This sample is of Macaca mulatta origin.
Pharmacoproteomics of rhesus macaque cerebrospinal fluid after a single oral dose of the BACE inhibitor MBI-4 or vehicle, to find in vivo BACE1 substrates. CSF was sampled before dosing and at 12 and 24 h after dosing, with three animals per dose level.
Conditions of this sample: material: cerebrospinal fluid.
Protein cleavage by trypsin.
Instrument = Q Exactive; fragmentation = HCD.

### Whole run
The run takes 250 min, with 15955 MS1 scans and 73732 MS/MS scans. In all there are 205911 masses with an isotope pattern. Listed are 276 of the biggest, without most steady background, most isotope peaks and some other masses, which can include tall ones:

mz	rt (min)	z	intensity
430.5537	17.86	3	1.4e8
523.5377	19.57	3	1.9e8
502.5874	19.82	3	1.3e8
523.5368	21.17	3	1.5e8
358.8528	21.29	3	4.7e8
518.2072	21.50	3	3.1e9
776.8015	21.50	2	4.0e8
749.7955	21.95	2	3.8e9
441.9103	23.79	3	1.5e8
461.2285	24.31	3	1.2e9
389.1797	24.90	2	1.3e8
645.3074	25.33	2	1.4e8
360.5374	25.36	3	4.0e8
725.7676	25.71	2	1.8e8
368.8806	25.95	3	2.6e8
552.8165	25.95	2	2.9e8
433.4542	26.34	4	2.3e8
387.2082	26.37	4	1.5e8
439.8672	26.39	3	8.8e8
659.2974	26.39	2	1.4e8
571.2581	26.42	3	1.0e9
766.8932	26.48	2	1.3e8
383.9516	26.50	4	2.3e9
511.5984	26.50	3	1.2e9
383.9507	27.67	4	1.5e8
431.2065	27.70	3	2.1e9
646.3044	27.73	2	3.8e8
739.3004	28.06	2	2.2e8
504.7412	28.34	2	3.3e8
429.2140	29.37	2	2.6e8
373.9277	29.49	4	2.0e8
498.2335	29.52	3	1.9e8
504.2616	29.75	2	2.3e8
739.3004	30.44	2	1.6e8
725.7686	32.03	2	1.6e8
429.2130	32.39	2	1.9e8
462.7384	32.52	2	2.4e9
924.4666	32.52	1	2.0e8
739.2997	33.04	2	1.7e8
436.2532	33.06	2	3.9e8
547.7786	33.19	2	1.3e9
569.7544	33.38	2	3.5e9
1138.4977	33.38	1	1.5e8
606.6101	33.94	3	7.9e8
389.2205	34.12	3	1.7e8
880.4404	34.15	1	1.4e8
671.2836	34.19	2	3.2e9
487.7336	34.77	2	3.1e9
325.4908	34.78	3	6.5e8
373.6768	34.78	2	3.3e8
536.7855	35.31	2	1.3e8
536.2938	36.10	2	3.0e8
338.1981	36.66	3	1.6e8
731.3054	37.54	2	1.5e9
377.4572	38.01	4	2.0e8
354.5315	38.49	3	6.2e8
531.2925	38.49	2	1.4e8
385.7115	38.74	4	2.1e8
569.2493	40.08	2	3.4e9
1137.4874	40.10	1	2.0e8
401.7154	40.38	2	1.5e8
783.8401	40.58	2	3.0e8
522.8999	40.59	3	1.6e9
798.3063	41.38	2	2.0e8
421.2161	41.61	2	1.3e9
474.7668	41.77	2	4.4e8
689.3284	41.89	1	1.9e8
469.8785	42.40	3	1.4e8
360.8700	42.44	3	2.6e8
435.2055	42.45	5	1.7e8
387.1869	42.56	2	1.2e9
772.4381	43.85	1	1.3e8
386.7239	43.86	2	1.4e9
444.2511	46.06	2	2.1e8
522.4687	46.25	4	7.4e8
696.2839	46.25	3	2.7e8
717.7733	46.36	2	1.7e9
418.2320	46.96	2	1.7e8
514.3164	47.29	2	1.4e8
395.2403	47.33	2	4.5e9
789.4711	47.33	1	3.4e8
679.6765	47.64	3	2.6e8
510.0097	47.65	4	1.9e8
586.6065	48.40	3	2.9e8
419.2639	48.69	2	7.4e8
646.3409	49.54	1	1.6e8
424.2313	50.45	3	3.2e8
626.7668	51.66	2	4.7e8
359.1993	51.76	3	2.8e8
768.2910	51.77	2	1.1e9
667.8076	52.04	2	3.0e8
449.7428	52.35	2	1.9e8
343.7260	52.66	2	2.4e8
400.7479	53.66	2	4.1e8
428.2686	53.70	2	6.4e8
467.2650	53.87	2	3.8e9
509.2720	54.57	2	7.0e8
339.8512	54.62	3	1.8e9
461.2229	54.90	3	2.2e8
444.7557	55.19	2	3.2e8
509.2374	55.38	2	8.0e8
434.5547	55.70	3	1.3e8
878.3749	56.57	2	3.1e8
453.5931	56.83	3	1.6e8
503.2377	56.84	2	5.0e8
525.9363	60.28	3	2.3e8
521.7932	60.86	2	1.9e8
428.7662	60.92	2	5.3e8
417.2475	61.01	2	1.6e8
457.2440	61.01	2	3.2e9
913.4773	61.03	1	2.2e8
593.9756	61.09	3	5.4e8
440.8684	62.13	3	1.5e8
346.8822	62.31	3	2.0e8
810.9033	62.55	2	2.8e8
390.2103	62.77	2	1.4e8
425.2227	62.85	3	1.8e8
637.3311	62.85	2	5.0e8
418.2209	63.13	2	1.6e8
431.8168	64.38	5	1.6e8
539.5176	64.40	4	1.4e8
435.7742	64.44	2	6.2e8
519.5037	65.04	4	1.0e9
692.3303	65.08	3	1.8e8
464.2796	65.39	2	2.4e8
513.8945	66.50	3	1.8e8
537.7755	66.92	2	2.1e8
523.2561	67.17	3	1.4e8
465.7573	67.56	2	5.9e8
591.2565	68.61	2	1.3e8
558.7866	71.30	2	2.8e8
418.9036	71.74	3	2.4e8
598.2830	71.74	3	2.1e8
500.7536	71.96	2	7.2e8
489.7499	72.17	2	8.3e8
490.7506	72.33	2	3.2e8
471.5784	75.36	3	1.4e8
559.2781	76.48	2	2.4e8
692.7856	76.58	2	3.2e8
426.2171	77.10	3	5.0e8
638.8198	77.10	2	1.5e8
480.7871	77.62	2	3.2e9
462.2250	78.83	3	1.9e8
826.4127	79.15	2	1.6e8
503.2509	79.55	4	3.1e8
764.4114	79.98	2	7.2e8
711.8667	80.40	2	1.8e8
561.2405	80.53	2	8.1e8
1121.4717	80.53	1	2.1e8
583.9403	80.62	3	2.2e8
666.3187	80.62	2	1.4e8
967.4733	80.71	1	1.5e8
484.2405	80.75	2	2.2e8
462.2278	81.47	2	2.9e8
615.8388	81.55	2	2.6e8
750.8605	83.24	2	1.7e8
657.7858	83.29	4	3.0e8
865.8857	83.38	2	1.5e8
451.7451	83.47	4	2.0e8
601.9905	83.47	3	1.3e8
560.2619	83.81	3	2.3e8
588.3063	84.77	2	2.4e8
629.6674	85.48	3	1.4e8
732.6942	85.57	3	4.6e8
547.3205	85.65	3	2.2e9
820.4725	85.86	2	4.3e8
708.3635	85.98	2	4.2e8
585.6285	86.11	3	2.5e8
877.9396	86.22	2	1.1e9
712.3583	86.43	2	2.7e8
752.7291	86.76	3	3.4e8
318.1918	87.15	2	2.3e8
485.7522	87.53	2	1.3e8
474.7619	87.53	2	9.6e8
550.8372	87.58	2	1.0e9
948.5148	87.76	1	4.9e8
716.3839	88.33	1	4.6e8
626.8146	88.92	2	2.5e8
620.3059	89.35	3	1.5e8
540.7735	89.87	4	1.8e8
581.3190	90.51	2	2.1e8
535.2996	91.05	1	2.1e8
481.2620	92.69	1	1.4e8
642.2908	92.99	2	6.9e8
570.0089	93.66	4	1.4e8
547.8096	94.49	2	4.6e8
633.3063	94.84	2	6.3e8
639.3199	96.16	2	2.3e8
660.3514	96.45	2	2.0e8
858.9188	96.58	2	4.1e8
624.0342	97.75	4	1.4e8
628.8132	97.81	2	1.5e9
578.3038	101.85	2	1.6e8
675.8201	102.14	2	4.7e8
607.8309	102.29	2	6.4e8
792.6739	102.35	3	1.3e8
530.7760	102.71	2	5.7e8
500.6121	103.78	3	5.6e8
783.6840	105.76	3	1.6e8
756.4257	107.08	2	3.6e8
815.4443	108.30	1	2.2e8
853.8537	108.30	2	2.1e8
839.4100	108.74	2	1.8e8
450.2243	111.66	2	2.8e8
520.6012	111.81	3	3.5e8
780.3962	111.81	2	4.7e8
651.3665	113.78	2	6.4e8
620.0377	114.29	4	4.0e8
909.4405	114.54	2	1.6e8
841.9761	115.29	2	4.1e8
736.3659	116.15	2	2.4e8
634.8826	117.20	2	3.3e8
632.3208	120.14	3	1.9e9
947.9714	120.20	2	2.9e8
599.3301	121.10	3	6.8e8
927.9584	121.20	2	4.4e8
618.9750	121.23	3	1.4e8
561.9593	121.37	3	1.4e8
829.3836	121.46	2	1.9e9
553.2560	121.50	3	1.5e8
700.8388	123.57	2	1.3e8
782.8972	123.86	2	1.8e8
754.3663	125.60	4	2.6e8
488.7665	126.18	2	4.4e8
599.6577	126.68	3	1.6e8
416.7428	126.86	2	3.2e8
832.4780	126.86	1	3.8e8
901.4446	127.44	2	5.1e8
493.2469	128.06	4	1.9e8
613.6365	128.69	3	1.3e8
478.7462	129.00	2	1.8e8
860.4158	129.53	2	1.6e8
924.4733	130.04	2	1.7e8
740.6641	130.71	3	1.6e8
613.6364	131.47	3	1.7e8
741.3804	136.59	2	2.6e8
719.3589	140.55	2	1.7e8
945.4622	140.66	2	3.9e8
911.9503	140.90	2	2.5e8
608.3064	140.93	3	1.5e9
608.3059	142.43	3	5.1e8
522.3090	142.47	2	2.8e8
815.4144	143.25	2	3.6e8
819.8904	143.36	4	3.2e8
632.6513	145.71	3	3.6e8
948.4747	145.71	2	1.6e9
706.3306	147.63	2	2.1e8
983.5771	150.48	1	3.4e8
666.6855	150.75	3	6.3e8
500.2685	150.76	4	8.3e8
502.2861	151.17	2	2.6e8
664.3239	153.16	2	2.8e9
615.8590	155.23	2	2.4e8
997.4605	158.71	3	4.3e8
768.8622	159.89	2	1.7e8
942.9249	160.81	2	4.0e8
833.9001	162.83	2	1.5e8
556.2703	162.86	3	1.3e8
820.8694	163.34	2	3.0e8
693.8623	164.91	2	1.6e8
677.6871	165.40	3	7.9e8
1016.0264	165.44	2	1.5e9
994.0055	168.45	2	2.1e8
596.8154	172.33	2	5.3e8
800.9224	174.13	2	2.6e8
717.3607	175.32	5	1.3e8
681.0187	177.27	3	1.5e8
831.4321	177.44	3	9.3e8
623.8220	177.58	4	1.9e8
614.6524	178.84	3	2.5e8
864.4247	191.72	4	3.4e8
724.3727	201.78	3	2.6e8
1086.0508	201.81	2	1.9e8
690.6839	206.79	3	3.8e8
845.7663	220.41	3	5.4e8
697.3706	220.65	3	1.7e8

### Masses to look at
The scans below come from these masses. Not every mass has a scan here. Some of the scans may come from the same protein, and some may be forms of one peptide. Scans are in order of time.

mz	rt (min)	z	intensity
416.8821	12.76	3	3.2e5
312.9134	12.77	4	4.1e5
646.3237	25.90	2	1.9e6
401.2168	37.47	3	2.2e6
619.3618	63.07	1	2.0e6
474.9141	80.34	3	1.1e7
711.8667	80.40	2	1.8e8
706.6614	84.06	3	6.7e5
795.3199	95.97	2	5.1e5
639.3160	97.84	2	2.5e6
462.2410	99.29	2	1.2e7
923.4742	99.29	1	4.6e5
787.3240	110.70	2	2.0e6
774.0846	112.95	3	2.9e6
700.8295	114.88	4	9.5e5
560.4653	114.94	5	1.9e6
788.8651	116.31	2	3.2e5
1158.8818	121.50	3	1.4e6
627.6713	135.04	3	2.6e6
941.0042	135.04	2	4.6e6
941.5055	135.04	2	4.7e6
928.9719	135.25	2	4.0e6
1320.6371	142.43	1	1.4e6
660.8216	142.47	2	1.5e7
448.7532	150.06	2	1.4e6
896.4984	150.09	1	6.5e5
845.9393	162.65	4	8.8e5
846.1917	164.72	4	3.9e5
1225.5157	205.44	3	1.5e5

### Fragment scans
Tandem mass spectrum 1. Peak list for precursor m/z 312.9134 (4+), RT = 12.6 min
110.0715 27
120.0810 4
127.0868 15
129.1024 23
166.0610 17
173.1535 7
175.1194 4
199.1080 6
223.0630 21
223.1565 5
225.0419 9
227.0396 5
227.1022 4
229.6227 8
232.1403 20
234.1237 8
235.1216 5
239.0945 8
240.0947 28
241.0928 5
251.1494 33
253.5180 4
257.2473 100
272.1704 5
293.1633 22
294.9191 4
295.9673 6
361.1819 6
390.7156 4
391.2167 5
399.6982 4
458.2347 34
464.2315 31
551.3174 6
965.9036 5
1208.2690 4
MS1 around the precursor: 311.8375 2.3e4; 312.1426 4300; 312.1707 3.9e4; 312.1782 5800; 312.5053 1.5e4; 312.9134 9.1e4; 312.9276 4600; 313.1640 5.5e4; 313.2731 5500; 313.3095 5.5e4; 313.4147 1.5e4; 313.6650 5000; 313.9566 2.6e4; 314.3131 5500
Leading candidate: ALHPEKDPEGR
Probability correct: 0.99
Source protein: Brevican core protein (BCAN, A0A5F7ZET1)
Fragment matches: imm. H (110.0715) | y1 (175.1194) | y4^2 (229.6227) | y2 (232.1403) | y3 (361.1819) | y4 (458.2347) | y8^2 (464.2315)

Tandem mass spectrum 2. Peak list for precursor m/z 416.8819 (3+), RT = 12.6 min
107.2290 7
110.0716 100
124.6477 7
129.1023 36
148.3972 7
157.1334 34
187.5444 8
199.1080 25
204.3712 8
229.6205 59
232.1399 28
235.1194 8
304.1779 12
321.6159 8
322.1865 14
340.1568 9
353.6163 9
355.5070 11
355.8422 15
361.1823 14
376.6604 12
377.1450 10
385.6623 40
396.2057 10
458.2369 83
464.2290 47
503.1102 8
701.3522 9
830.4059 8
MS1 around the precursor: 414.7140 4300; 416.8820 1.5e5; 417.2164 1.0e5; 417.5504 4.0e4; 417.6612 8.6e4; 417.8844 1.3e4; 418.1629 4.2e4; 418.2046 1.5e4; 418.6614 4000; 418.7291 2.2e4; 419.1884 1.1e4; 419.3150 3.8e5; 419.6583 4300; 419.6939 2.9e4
The same neutral mass as scan 1, in a different charge state and at about the same time. Recurring here: that scan's y2, y3, y4, y4^2 and y8^2.
Leading candidate: ALHPEKDPEGR
Probability correct: 0.99
Source protein: Brevican core protein (BCAN, A0A5F7ZET1)
Fragment matches: imm. H (110.0716) | a2 (157.1334) | y4^2 (229.6205) | y2 (232.1399) | int(HP) (235.1194) | b3-H2O (304.1779) | b3 (322.1865) | y9^3 (355.5070) | y3 (361.1823) | b7^2 (396.2057) | y4 (458.2369) | y8^2 (464.2290) | y6 (701.3522) | y7 (830.4059)

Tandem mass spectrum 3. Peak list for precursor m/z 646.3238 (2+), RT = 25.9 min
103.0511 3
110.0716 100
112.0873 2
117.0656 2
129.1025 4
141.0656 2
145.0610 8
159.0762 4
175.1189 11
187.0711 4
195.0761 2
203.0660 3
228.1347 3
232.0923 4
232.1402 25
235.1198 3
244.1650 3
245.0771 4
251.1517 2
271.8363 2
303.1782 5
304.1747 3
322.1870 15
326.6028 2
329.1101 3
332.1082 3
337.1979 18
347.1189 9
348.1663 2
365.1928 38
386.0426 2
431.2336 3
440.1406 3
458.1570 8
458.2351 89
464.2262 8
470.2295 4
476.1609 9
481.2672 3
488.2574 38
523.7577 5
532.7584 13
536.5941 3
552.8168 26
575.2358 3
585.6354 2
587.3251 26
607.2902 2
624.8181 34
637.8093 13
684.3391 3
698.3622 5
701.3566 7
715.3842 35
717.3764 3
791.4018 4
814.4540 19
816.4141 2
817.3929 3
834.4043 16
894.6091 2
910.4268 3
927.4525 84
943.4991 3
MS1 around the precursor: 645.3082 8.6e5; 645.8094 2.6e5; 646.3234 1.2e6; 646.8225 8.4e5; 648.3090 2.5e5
Against scan 1, the neutral mass is about 43.01 Da heavier. Recurring here: scan 1's y1, y2, y4 and y8^2.
Leading candidate: (carb)-ALHPEKDPEGR
Probability correct: 0.65
Source protein: Brevican core protein (BCAN, A0A5F7ZET1), if the peptide is right
Fragment matches: imm. H (110.0716) | imm. R-NH3 (112.0873) | int(EG-CO) (159.0762) | y1 (175.1189) | int(EG) (187.0711) | b2 (228.1347) | y2 (232.1402) | int(HP) (235.1198) | int(LH) (251.1517) | a3 (337.1979) | b3 (365.1928) | y4 (458.2351) | y8^2 (464.2262) | y9-H2O^2 (523.7577) | y9^2 (532.7584) | precursor-NH3^2 (637.8093) | y6 (701.3566) | b7 (834.4043) | y8-NH3 (910.4268) | y8 (927.4525)

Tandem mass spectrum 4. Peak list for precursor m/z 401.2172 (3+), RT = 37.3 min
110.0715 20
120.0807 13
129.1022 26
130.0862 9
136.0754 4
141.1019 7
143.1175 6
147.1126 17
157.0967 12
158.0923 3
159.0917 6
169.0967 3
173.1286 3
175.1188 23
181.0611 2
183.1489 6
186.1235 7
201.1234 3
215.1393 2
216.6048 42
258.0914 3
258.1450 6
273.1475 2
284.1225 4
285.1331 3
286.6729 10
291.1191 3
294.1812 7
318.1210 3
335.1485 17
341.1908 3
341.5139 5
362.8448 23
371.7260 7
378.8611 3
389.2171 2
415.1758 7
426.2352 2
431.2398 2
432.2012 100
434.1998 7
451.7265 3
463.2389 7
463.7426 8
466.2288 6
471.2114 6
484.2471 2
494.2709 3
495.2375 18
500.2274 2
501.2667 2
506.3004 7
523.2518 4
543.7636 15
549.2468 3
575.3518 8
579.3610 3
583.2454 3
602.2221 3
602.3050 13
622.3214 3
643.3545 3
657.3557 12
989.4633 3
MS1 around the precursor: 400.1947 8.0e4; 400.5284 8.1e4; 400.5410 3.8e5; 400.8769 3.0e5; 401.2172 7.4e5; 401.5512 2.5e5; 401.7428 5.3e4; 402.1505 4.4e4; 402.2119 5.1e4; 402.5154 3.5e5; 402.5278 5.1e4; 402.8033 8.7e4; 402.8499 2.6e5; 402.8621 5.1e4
Leading candidate: VDK(cam)TVGLPC(cam)R
Probability correct: 0.70
Source protein: Ig-like domain-containing protein (F7HL06), if the peptide is right
Fragment matches: int(VG-CO) (129.1022) | int(VG) (157.0967) | y1-NH3 (158.0923) | int(TV-CO) (173.1286) | y1 (175.1188) | int(TV) (201.1234) | y3^2 (216.6048) | int(PC(cam)) (258.0914) | int(TVG) (258.1450) | y4^2 (273.1475) | y2-NH3 (318.1210) | y2 (335.1485) | y3-NH3 (415.1758) | y3 (432.2012) | y8^2 (494.2709) | b4 (501.2667) | y5 (602.3050) | b6 (657.3557)

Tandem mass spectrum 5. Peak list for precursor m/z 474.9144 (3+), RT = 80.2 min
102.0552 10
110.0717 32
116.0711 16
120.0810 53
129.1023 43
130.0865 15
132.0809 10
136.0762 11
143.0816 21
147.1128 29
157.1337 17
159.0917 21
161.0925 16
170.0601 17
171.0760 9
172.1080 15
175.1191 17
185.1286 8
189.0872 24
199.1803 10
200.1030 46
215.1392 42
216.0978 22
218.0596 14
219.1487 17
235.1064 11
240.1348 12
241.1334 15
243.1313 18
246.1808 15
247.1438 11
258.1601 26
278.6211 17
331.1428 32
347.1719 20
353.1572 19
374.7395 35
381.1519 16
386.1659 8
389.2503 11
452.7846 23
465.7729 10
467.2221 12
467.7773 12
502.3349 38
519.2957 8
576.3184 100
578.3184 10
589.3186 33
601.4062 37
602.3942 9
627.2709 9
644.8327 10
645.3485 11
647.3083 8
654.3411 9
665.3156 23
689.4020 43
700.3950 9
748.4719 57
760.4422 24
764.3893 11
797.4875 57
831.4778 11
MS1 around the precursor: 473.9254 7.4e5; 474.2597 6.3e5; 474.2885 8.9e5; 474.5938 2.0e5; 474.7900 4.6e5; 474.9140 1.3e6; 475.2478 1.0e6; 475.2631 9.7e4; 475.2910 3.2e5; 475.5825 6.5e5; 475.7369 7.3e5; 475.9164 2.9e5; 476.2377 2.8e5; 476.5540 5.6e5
Leading candidate: STSQSTAALGC(cam)LVK
Probability correct: 0.99
Source protein: Ig-like domain-containing protein (F7HL06)
Fragment matches: y1-H2O (129.1023) | y1-NH3 (130.0865) | y1 (147.1128) | a2 (161.0925) | b2-H2O (171.0760) | b2 (189.0872) | y2 (246.1808) | int(LGC(cam)) (331.1428) | b4-H2O (386.1659) | y4 (519.2957) | y5 (576.3184) | y6 (689.4020) | y7 (760.4422) | y8 (831.4778)

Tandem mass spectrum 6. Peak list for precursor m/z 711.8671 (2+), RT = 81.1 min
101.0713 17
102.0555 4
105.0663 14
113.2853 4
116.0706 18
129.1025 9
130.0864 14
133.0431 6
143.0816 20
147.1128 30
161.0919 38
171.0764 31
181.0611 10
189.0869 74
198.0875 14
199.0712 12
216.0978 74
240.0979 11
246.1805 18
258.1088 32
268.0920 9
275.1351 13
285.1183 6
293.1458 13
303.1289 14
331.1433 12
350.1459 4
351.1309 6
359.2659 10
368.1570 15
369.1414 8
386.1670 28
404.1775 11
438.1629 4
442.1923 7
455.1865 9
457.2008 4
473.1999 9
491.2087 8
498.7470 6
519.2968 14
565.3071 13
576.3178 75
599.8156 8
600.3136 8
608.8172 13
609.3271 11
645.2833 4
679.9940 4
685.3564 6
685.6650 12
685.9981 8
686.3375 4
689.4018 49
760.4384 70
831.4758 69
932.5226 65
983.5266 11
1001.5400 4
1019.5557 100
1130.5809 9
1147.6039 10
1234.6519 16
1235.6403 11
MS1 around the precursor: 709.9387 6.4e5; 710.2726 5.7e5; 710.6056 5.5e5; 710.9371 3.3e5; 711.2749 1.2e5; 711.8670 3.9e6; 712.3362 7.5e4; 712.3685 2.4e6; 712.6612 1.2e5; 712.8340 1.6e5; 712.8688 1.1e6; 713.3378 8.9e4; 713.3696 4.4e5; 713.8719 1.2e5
Same neutral mass as scan 5, at another charge. Recurring here: that scan's b2, y1, y2, y4, y5, y6, y7 and y8.
Leading candidate: STSQSTAALGC(cam)LVK
Probability correct: 0.99
Source protein: Ig-like domain-containing protein (F7HL06)
Fragment matches: imm. Q (101.0713) | y1-H2O (129.1025) | y1-NH3 (130.0864) | imm. C(cam) (133.0431) | int(AA) (143.0816) | y1 (147.1128) | a2 (161.0919) | b2-H2O (171.0764) | b2 (189.0869) | int(SQ-H2O) (198.0875) | int(SQ) (216.0978) | y2 (246.1805) | b3-H2O (258.1088) | int(SQS-H2O) (285.1183) | int(SQS) (303.1289) | int(LGC(cam)) (331.1433) | y3 (359.2659) | b4-H2O (386.1670) | b4 (404.1775) | b5-H2O (473.1999) | b5 (491.2087) | y4 (519.2968) | y11-H2O^2 (565.3071) | y5 (576.3178) | y12-H2O^2 (608.8172) | b7-H2O (645.2833) | y6 (689.4018) | y7 (760.4384) | y8 (831.4758) | y9 (932.5226) | y10-H2O (1001.5400) | y10 (1019.5557) | y11-NH3 (1130.5809) | y11 (1147.6039) | y12 (1234.6519)

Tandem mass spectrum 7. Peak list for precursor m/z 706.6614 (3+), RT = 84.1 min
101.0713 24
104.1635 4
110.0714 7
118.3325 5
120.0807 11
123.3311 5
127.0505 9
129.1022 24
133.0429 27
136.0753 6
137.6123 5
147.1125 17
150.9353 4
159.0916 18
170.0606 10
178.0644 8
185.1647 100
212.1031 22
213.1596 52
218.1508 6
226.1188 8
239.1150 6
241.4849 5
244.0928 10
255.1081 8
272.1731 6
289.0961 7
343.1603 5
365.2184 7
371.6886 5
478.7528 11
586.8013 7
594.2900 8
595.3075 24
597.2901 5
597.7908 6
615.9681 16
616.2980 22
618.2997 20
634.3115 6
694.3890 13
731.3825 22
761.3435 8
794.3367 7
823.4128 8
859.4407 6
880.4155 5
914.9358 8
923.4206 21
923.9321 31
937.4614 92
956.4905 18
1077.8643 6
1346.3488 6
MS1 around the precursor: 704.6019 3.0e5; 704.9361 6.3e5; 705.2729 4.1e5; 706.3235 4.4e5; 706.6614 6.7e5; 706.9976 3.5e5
Leading candidate: C(cam)QENGRWETPQISC(cam)VPR picked at isotope +1
Probability correct: 0.90
Source protein: Brevican core protein (BCAN, A0A5F7ZET1)
Fragment matches: imm. Q (101.0713) | a1 (133.0429) | imm. W (159.0916) | y2 (272.1731) | b2 (289.0961) | y8^2 (478.7528) | y5 (618.2997) | y6 (731.3825) | y7 (859.4407) | y15^2 (914.9358) | y8 (956.4905)

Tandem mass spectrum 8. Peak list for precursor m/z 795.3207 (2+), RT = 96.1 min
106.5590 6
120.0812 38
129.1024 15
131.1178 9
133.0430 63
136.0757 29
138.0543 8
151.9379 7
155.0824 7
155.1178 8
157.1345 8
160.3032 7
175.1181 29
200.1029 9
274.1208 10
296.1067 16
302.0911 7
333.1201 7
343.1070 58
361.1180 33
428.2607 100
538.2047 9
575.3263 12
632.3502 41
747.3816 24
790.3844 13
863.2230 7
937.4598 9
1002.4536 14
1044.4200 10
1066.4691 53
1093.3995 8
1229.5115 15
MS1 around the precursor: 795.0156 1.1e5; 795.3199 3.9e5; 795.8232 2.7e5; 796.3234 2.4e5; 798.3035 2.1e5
Leading candidate: EAC(cam)YGDM(ox)DGFPGVR
Probability correct: 0.99
Source protein: Brevican core protein (BCAN, A0A5F7ZET1)
Fragment matches: imm. F (120.0812) | imm. C(cam) (133.0430) | imm. Y (136.0757) | int(PG) (155.0824) | y1 (175.1181) | a3 (333.1201) | b3-H2O (343.1070) | b3 (361.1180) | y4 (428.2607) | y5 (575.3263) | y6 (632.3502) | y7 (747.3816) | y10 (1066.4691) | y11 (1229.5115)

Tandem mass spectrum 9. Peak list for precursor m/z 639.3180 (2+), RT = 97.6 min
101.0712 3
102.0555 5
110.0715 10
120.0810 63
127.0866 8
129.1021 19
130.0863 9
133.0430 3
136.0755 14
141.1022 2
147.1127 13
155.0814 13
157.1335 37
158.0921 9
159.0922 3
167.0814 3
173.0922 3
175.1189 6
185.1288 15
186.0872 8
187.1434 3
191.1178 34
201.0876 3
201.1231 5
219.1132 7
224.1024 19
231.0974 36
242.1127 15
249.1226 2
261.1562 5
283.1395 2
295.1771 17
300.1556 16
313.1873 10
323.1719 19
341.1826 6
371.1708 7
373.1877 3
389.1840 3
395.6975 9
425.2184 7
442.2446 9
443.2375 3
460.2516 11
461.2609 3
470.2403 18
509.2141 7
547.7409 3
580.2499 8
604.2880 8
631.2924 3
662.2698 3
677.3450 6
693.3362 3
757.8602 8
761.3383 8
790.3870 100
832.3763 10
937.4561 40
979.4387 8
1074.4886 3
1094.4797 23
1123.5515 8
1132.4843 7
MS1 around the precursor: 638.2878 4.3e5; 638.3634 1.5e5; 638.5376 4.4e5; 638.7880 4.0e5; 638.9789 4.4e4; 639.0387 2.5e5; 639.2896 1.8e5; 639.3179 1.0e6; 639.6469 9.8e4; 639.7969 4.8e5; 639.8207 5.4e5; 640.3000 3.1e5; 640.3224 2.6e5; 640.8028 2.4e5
Leading candidate: GPSVFPLASC(cam)SR
Probability correct: 0.99
Source protein: Ig-like domain-containing protein (F7HL06)
Fragment matches: imm. F (120.0810) | a2 (127.0866) | imm. C(cam) (133.0430) | b2 (155.0814) | int(LA-CO) (157.1335) | y1-NH3 (158.0921) | y1 (175.1189) | int(LA) (185.1288) | b3-H2O (224.1024) | b3 (242.1127) | a4 (313.1873) | b4-H2O (323.1719) | b4 (341.1826) | y7^2 (395.6975) | b5-H2O (470.2403) | y4 (509.2141) | y5 (580.2499) | y6 (693.3362) | y7 (790.3870) | y8 (937.4561) | y10 (1123.5515)

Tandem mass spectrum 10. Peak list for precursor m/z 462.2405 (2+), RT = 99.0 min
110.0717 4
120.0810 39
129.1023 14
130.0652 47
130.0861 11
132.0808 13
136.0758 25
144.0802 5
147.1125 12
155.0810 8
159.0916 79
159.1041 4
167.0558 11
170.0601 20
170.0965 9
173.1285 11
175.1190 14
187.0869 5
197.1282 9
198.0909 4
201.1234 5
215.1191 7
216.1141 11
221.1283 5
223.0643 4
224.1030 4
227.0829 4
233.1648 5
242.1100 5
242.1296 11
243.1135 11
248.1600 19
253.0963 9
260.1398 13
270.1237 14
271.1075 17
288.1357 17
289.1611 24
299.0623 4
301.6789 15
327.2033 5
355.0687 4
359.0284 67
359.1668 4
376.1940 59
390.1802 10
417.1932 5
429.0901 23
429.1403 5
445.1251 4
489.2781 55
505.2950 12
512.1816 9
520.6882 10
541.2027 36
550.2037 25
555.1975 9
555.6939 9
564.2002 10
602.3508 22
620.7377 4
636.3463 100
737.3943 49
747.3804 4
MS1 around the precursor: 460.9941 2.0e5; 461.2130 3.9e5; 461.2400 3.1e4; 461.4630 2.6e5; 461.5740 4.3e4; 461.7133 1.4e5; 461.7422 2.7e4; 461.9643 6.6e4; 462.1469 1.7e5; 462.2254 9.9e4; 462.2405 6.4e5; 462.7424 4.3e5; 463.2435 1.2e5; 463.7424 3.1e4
Leading candidate: WTFLSGGR
Probability correct: 0.99
Source protein: Brevican core protein (BCAN, A0A5F7ZET1)
Fragment matches: imm. F (120.0810) | imm. W (159.0916) | int(LS-CO) (173.1285) | y1 (175.1190) | int(LS) (201.1234) | a2 (260.1398) | b2-H2O (270.1237) | b2 (288.1357) | y3 (289.1611) | y4-NH3 (359.1668) | y4 (376.1940) | b3-H2O (417.1932) | y5 (489.2781) | y6 (636.3463) | y7 (737.3943)

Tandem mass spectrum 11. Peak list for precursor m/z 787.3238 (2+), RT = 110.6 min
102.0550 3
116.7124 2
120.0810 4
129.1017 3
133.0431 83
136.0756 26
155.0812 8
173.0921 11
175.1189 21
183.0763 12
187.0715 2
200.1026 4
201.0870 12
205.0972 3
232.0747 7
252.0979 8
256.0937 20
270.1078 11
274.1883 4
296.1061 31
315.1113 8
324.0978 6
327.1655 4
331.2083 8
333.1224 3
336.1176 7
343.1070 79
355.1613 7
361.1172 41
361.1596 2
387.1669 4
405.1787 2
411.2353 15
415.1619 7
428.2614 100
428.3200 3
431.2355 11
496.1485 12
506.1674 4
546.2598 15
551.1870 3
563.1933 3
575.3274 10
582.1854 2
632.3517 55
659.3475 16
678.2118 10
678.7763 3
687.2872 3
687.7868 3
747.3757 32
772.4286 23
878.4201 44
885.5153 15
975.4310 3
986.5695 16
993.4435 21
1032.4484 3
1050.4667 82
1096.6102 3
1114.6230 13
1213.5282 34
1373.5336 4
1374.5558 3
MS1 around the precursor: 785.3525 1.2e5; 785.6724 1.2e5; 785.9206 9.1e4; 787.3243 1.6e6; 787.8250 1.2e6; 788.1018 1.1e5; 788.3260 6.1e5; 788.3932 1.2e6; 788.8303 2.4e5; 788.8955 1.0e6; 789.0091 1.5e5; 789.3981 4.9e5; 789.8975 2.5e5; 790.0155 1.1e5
Relative to scan 8, the neutral mass is about 15.99 Da lighter. The peaks in common include scan 8's b3, y1, y4, y5, y6 and y7. Shifted by that mass: scan 8's y10 to 1050.4667, y11 to 1213.5282.
Leading candidate: EAC(cam)YGDMDGFPGVR
Probability correct: 0.99
Source protein: Brevican core protein (BCAN, A0A5F7ZET1)
Fragment matches: a1 (102.0550) | imm. F (120.0810) | imm. C(cam) (133.0431) | imm. Y (136.0756) | int(PG) (155.0812) | a2 (173.0921) | y1 (175.1189) | b2-H2O (183.0763) | b2 (201.0870) | int(GF) (205.0972) | int(AC(cam)) (232.0747) | y2 (274.1883) | y3 (331.2083) | a3 (333.1224) | int(YGD) (336.1176) | b3-H2O (343.1070) | b3 (361.1172) | y4-NH3 (411.2353) | y4 (428.2614) | int(C(cam)YGD) (496.1485) | b4-H2O (506.1674) | b5-H2O (563.1933) | y5 (575.3274) | y6 (632.3517) | b6-H2O (678.2118) | y12-NH3^2 (678.7763) | y12^2 (687.2872) | y12^2 13C (687.7868) | y7 (747.3757) | y8 (878.4201) | y9-H2O (975.4310) | y9 (993.4435) | y10-H2O (1032.4484) | y10 (1050.4667) | y11 (1213.5282)

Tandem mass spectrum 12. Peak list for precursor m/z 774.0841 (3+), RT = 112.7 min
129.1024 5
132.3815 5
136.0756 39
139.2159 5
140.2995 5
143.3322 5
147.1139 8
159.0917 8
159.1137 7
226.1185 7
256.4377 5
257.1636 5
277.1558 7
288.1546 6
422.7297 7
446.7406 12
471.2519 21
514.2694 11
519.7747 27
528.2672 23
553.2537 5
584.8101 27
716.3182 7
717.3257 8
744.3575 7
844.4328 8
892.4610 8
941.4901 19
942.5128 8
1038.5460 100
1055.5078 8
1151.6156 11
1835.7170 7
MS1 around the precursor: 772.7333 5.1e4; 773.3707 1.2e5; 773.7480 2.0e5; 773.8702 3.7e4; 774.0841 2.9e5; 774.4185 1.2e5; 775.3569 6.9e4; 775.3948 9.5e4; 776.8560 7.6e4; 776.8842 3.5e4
Leading candidate: GQPREPQVYILPPPQEELTK picked at isotope +1
Probability correct: 0.90
Source protein: a variant or close relative of Ig-like domain-containing protein (F7HL06)
Fragment matches: y1-H2O (129.1024) | imm. Y (136.0756) | y1 (147.1139) | int(QP) (226.1185) | int(YI) (277.1558) | y7^2 (422.7297) | b8^2 (446.7406) | y8^2 (471.2519) | y9^2 (519.7747) | b9^2 (528.2672) | b10^2 (584.8101) | y7 (844.4328) | b8 (892.4610) | y8 (941.4901) | y9 (1038.5460) | b9 (1055.5078) | y10 (1151.6156)

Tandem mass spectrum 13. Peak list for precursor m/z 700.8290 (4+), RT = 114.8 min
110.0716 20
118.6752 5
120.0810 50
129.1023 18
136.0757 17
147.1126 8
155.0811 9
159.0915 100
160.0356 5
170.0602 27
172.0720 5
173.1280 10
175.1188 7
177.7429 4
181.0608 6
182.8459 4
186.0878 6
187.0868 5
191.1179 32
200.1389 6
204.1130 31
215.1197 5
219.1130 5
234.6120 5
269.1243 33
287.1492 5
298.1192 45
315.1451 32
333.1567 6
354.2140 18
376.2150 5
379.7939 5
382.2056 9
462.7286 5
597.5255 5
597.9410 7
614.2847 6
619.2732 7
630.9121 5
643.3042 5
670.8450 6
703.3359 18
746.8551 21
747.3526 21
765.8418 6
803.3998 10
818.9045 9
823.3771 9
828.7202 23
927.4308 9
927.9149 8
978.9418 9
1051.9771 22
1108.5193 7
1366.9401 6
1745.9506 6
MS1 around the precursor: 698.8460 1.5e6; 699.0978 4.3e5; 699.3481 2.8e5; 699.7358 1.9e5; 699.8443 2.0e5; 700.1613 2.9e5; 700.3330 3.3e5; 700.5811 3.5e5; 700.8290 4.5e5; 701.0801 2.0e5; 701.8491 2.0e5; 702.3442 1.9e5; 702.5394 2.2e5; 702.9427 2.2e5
Leading candidate: WQPGNIFTC(cam)SVMHEALHNHYTQK picked at isotope +2
Probability correct: 0.85
Source protein: a variant or close relative of Ig-like domain-containing protein (F7HL06)
Fragment matches: imm. H (110.0716) | imm. F (120.0810) | y1-H2O (129.1023) | imm. Y (136.0757) | y1 (147.1126) | int(PG) (155.0811) | imm. W (159.0915) | int(GN) (172.0720) | int(PGN) (269.1243) | a2 (287.1492) | b2-NH3 (298.1192) | b2 (315.1451) | y3 (376.2150) | int(PGNI) (382.2056) | y20^4 (597.5255) | y21^3 (828.7202) | y7 (927.4308) | y15^2 (927.9149) | y17^2 (1051.9771) | y18^2 (1108.5193)

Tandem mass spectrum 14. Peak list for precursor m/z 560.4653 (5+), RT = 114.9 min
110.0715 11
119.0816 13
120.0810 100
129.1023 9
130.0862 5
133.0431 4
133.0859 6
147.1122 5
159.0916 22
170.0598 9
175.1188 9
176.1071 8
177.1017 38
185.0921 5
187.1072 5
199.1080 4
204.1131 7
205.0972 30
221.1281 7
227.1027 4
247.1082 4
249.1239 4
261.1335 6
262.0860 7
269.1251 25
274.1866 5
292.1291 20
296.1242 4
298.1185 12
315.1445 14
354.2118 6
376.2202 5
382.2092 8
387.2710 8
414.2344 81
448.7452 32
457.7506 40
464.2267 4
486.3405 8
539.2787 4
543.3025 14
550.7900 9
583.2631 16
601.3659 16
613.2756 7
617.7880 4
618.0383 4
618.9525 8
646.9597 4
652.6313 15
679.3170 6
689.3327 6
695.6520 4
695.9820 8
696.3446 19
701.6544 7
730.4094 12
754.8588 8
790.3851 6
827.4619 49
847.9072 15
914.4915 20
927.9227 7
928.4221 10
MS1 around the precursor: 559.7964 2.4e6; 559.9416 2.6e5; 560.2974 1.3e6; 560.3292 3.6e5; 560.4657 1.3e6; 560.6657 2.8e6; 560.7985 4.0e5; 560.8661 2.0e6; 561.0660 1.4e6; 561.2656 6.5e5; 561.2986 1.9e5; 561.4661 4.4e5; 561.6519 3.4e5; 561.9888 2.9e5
Leading candidate: WQPGNIFTC(cam)SVMHEALHNHYTQK
Probability correct: 0.99
Source protein: a variant or close relative of Ig-like domain-containing protein (F7HL06)
Fragment matches: imm. H (110.0715) | imm. F (120.0810) | y1-H2O (129.1023) | y1-NH3 (130.0862) | imm. C(cam) (133.0431) | y1 (147.1122) | imm. W (159.0916) | int(PGN) (269.1251) | b2-NH3 (298.1185) | b2 (315.1445) | y3 (376.2202) | int(PGNI) (382.2092) | y7^2 (464.2267) | y4 (539.2787) | b5 (583.2631) | y15^3 (618.9525) | y16^3 (652.6313) | b6-NH3 (679.3170) | y11^2 (689.3327) | b6 (696.3446) | y17^3 (701.6544) | y12^2 (754.8588) | y6 (790.3851) | y14^2 (847.9072) | y15^2 (927.9227) | y15^2 13C (928.4221)

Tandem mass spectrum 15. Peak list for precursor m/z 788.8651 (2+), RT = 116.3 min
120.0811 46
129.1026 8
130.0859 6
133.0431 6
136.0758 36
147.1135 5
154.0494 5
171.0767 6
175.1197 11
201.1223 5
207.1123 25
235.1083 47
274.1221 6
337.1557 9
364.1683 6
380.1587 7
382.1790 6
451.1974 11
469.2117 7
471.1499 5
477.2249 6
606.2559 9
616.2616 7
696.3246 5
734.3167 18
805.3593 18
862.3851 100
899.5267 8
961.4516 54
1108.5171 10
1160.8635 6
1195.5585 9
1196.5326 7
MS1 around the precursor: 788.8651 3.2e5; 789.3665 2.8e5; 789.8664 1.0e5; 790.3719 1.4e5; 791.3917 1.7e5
Leading candidate: YAFSFVGAQEAC(cam)AR
Probability correct: 0.99
Source protein: Brevican core protein (BCAN, A0A5F7ZET1)
Fragment matches: imm. F (120.0811) | imm. C(cam) (133.0431) | imm. Y (136.0758) | y1 (175.1197) | a2 (207.1123) | b2 (235.1083) | b3-H2O (364.1683) | b3 (382.1790) | b4-H2O (451.1974) | b4 (469.2117) | y4 (477.2249) | y5 (606.2559) | y6 (734.3167) | y7 (805.3593) | y8 (862.3851) | y9 (961.4516) | y10 (1108.5171) | y11 (1195.5585)

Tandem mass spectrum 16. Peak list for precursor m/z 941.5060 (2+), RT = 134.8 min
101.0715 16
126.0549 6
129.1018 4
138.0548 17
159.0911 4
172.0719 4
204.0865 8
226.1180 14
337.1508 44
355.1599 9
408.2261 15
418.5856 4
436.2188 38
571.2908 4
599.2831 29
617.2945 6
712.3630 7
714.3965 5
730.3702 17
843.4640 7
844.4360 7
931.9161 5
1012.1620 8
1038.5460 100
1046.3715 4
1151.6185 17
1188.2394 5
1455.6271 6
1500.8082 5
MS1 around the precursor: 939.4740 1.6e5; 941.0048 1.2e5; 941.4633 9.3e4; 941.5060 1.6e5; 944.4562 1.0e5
Leading candidate: EPQVYILPPPQEELTK picked at isotope +1
Probability correct: 0.90
Source protein: a variant or close relative of Ig-like domain-containing protein (F7HL06)
Fragment matches: imm. Q (101.0715) | y1-H2O (129.1018) | int(PQ) (226.1180) | b3-H2O (337.1508) | b3 (355.1599) | b4-H2O (436.2188) | b5-H2O (599.2831) | b5 (617.2945) | b6-H2O (712.3630) | y12^2 (714.3965) | b6 (730.3702) | b7 (843.4640) | y7 (844.4360) | y9 (1038.5460) | y10 (1151.6185)

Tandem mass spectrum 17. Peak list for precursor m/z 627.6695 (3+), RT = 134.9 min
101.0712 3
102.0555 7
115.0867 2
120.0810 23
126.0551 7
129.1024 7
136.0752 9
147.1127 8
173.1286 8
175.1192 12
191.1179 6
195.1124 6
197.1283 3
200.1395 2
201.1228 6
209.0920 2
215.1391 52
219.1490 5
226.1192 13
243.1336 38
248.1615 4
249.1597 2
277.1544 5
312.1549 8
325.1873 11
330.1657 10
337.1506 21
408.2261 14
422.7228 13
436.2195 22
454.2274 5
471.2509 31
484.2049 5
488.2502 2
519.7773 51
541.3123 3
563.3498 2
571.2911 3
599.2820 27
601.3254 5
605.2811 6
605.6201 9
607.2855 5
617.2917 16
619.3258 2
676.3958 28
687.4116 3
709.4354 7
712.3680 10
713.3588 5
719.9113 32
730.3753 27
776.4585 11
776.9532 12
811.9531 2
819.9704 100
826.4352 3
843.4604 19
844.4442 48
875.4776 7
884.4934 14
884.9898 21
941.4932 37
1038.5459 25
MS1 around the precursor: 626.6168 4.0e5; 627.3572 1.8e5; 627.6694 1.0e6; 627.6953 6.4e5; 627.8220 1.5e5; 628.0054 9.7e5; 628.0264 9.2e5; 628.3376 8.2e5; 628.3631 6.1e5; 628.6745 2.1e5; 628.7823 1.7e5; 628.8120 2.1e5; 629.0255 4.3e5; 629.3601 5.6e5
Leading candidate: EPQVYILPPPQEELTK
Probability correct: 0.99
Source protein: a variant or close relative of Ig-like domain-containing protein (F7HL06)
Fragment matches: imm. Q (101.0712) | a1 (102.0555) | y1-H2O (129.1024) | imm. Y (136.0752) | y1 (147.1127) | int(PP) (195.1124) | int(LT-H2O) (197.1283) | b2-H2O (209.0920) | int(LT) (215.1391) | int(PQ) (226.1192) | int(EL) (243.1336) | y2 (248.1615) | int(YI-CO) (249.1597) | int(YI) (277.1544) | int(PQV) (325.1873) | b3-H2O (337.1506) | y7^2 (422.7228) | b4-H2O (436.2195) | b4 (454.2274) | y8^2 (471.2509) | int(PQEE) (484.2049) | int(PQVY) (488.2502) | y9^2 (519.7773) | b5-H2O (599.2820) | y5-H2O (601.3254) | b5 (617.2917) | y5 (619.3258) | b6-H2O (712.3680) | b6 (730.3753) | b7-NH3 (826.4352) | b7 (843.4604) | y7 (844.4442) | y8 (941.4932) | y9 (1038.5459)

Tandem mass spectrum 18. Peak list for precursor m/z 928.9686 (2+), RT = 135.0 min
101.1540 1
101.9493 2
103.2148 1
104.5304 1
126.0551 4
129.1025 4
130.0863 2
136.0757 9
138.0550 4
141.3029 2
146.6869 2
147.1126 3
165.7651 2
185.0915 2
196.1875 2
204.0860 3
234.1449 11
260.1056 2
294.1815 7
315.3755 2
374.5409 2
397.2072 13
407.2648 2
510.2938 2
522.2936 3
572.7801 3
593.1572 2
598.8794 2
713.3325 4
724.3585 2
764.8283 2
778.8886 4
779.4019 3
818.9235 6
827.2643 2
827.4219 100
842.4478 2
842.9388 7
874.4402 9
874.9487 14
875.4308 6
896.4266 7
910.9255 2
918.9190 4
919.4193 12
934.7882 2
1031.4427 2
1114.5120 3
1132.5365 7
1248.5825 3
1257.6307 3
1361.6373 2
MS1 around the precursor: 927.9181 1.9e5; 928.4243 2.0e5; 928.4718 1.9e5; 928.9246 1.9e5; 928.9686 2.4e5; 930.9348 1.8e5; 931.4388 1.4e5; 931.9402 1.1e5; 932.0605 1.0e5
Leading candidate: TTPPVLDSDGSYLLYSK picked at isotope +1
Probability correct: 0.90
Source protein: a variant or close relative of Ig-like domain-containing protein (F7HL06)
Fragment matches: y1-H2O (129.1025) | y1-NH3 (130.0863) | imm. Y (136.0757) | y1 (147.1126) | b2-H2O (185.0915) | y2 (234.1449) | int(PPV) (294.1815) | b4 (397.2072) | int(PPVL) (407.2648) | y4 (510.2938) | int(PPVLD) (522.2936) | y14^2 (778.8886) | y15^2 (827.4219)

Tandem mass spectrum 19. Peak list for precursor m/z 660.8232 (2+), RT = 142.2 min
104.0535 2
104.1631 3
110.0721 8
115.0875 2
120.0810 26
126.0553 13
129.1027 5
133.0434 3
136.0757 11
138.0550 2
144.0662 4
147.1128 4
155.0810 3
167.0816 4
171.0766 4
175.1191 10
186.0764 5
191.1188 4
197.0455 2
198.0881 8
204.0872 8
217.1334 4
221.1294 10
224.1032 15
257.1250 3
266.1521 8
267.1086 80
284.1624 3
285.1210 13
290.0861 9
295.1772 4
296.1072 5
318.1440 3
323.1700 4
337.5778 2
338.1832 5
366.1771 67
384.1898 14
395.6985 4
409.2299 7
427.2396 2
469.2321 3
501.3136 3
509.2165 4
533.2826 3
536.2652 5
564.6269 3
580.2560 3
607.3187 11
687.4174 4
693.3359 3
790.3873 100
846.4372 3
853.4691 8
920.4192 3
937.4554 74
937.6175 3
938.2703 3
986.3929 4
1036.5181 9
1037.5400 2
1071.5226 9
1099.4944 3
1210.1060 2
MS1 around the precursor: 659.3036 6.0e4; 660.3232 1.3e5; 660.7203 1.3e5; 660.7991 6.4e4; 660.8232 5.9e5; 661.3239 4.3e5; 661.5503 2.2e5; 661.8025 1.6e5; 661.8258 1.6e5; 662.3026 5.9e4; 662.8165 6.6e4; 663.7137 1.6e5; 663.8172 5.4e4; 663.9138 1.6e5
Relative to scan 9, the neutral mass is about 43.01 Da heavier. The peaks in common include that scan's y1, y4, y5, y6, y7, y7^2 and y8. Shifted by that mass: that scan's b2 to 198.0881, b3 to 285.1210, b4 to 384.1898.
Leading candidate: (carb)-GPSVFPLASC(cam)SR
Probability correct: 0.85
Source protein: Ig-like domain-containing protein (F7HL06)
Fragment matches: imm. F (120.0810) | imm. C(cam) (133.0434) | y1 (175.1191) | b2 (198.0881) | a3 (257.1250) | int(PSV-H2O) (266.1521) | b3-H2O (267.1086) | int(PSV) (284.1624) | b3 (285.1210) | b4-H2O (366.1771) | b4 (384.1898) | y7^2 (395.6985) | y8^2 (469.2321) | y4 (509.2165) | y5 (580.2560) | y6 (693.3359) | y7 (790.3873) | y8-NH3 (920.4192) | y8 (937.4554) | y9 (1036.5181)

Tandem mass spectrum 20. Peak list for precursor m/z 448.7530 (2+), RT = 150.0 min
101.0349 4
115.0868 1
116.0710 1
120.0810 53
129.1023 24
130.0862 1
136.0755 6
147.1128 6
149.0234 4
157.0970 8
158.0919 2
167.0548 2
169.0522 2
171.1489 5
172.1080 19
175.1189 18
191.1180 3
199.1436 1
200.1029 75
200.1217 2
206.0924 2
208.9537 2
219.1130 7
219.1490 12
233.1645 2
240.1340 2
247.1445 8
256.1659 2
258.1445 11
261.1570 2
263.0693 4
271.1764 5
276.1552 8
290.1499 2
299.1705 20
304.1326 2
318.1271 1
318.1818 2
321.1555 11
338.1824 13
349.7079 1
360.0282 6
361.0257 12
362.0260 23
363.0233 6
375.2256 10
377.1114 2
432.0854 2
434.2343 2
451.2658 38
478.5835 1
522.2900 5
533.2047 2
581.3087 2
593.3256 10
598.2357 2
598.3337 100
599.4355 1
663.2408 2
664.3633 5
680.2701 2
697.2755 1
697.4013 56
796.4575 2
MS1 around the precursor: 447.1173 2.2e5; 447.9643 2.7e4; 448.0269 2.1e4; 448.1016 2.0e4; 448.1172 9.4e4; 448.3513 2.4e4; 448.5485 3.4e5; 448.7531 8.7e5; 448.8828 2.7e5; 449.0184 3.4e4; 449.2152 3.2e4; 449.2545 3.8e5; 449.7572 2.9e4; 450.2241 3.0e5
Leading candidate: (carb)-GVVFLYR
Probability correct: 0.85
Source protein: Brevican core protein (BCAN, A0A5F7ZET1)
Fragment matches: b1 (101.0349) | imm. F (120.0810) | imm. Y (136.0755) | y1-NH3 (158.0919) | int(VV-CO) (171.1489) | a2 (172.1080) | y1 (175.1189) | int(VV) (199.1436) | b2 (200.1029) | int(VF-CO) (219.1490) | int(FL-CO) (233.1645) | int(VF) (247.1445) | int(FL) (261.1570) | a3 (271.1764) | b3 (299.1705) | y2-NH3 (321.1555) | y2 (338.1824) | y3-NH3 (434.2343) | y3 (451.2658) | y4-NH3 (581.3087) | y4 (598.3337) | y5 (697.4013)

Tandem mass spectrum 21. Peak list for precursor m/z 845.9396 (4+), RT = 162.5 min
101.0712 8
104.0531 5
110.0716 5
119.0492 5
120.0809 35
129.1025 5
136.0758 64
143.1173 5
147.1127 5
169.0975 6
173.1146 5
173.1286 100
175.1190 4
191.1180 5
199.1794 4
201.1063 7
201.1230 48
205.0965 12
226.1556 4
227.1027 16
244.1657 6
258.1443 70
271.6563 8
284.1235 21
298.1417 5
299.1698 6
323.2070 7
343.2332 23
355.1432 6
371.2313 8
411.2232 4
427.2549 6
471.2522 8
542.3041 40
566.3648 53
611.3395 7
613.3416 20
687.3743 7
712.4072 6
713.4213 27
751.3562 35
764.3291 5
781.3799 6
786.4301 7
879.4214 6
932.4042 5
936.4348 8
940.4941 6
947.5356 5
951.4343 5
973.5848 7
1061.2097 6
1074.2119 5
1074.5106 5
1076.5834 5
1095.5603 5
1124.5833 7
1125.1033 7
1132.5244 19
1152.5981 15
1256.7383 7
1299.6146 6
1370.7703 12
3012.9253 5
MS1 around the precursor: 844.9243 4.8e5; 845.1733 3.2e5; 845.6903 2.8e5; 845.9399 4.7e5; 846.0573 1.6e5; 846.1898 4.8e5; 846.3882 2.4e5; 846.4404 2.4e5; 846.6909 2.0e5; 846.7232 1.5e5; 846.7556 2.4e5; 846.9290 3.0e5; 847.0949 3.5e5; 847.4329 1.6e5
Leading candidate: TVGLPC(cam)RSTC(cam)PPC(cam)PAELLGGPSVFLFPPKPK picked at isotope +1
Probability correct: 0.90
Source protein: Ig-like domain-containing protein (F7HL06)
Fragment matches: imm. F (120.0809) | y1-H2O (129.1025) | y1 (147.1127) | int(PA) (169.0975) | a2 (173.1286) | b2 (201.1230) | y2-H2O (226.1556) | y2 (244.1657) | b3 (258.1443) | int(PAE) (298.1417) | int(PPK) (323.2070) | a4 (343.2332) | int(C(cam)PP) (355.1432) | b4 (371.2313) | int(PAEL) (411.2232) | int(AELL) (427.2549) | y5 (566.3648) | y18^2 (947.5356) | y8 (973.5848) | b10 (1132.5244) | y11 (1256.7383) | y13 (1370.7703)

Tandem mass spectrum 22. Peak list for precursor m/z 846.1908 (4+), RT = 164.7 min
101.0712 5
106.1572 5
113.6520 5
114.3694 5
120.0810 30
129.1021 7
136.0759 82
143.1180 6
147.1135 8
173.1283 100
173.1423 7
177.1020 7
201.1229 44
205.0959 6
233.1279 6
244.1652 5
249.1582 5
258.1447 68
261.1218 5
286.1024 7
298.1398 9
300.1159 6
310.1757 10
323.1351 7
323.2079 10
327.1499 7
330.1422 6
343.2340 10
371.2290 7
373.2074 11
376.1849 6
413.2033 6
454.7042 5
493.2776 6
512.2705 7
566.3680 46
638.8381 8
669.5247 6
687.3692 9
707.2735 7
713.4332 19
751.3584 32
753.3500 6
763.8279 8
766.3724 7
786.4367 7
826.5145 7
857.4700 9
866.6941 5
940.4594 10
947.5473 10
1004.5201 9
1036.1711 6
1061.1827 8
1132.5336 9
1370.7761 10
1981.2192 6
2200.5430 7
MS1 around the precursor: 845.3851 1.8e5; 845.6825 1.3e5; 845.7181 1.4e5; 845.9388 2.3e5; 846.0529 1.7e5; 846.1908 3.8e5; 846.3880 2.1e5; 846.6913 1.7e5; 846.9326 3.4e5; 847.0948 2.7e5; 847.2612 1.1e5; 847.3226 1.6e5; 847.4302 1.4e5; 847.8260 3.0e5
Leading candidate: TVGLPC(cam)RSTC(cam)PPC(cam)PAELLGGPSVFLFPPKPK picked at isotope +2
Probability correct: 0.90
Source protein: Ig-like domain-containing protein (F7HL06)
Fragment matches: imm. F (120.0810) | y1-H2O (129.1021) | y1 (147.1135) | a2 (173.1283) | b2 (201.1229) | y2 (244.1652) | b3 (258.1447) | int(PAE) (298.1398) | int(PPK) (323.2079) | a4 (343.2340) | b4 (371.2290) | y5 (566.3680) | y6 (713.4332) | y7 (826.5145) | y18^2 (947.5473) | b10 (1132.5336) | y13 (1370.7761)

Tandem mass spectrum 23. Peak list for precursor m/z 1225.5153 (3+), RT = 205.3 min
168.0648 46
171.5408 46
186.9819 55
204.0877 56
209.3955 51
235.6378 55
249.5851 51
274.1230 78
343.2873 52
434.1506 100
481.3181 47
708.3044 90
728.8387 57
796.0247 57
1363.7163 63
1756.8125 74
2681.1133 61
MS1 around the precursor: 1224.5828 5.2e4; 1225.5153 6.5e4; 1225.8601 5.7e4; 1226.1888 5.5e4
Leading candidate: C(cam)LC(cam)LPGYGGDLC(cam)DVGLSFC(cam)NPGWDAFQGSC(cam)YK picked at isotope +1
Probability correct: 0.55
Source protein: Brevican core protein (BCAN, A0A5F7ZET1), if the peptide is right
Fragment matches: b2 (274.1230) | b3 (434.1506) | y12^2 (708.3044)

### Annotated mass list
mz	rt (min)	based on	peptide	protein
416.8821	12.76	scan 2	ALHPEKDPEGR	BCAN
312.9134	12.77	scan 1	ALHPEKDPEGR	BCAN
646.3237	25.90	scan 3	(carb)-ALHPEKDPEGR (uncertain)	BCAN, if the peptide is right
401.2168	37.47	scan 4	VDK(cam)TVGLPC(cam)R (uncertain)	Ig-like domain-containing protein (F7HL06), if the peptide is right
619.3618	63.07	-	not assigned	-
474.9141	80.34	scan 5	STSQSTAALGC(cam)LVK	Ig-like domain-containing protein (F7HL06)
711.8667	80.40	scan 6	STSQSTAALGC(cam)LVK	Ig-like domain-containing protein (F7HL06)
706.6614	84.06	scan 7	C(cam)QENGRWETPQISC(cam)VPR picked at isotope +1	BCAN
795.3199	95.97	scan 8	EAC(cam)YGDM(ox)DGFPGVR	BCAN
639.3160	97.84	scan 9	GPSVFPLASC(cam)SR	Ig-like domain-containing protein (F7HL06)
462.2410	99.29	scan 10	WTFLSGGR	BCAN
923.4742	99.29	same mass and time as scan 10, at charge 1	WTFLSGGR	BCAN
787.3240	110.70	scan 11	EAC(cam)YGDMDGFPGVR	BCAN
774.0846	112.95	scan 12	GQPREPQVYILPPPQEELTK picked at isotope +1	a variant or close relative of Ig-like domain-containing protein (F7HL06)
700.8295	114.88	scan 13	WQPGNIFTC(cam)SVMHEALHNHYTQK picked at isotope +2	a variant or close relative of Ig-like domain-containing protein (F7HL06)
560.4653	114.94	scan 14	WQPGNIFTC(cam)SVMHEALHNHYTQK	a variant or close relative of Ig-like domain-containing protein (F7HL06)
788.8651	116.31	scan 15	YAFSFVGAQEAC(cam)AR	BCAN
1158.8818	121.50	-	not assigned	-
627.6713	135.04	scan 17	EPQVYILPPPQEELTK	a variant or close relative of Ig-like domain-containing protein (F7HL06)
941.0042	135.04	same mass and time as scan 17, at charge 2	EPQVYILPPPQEELTK	a variant or close relative of Ig-like domain-containing protein (F7HL06)
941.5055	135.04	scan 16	EPQVYILPPPQEELTK picked at isotope +1	a variant or close relative of Ig-like domain-containing protein (F7HL06)
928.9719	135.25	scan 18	TTPPVLDSDGSYLLYSK picked at isotope +1	a variant or close relative of Ig-like domain-containing protein (F7HL06)
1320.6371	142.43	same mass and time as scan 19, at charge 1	(carb)-GPSVFPLASC(cam)SR	Ig-like domain-containing protein (F7HL06)
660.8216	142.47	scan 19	(carb)-GPSVFPLASC(cam)SR	Ig-like domain-containing protein (F7HL06)
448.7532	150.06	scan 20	(carb)-GVVFLYR	BCAN
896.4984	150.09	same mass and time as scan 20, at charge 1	(carb)-GVVFLYR	BCAN
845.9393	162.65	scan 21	TVGLPC(cam)RSTC(cam)PPC(cam)PAELLGGPSVFLFPPKPK picked at isotope +1	Ig-like domain-containing protein (F7HL06)
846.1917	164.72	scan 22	TVGLPC(cam)RSTC(cam)PPC(cam)PAELLGGPSVFLFPPKPK picked at isotope +2	Ig-like domain-containing protein (F7HL06)
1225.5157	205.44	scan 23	C(cam)LC(cam)LPGYGGDLC(cam)DVGLSFC(cam)NPGWDAFQGSC(cam)YK picked at isotope +1 (uncertain)	BCAN, if the peptide is right

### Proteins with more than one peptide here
- Scans 1, 2, 7, 8, 10, 11, 15 and 20: 6 peptides of Brevican core protein (BCAN, A0A5F7ZET1). These scans cover residues 107-114, 184-190, 196-209, 250-263, 885-901 and 913-923 of its 945 residues. Scans 3 and 23 may belong here too.
- Scans 5, 6, 9, 12, 13, 14, 16, 17, 18, 19, 21 and 22: 7 peptides of Ig-like domain-containing protein (F7HL06) or of its close relatives. Scan 4 may belong here too.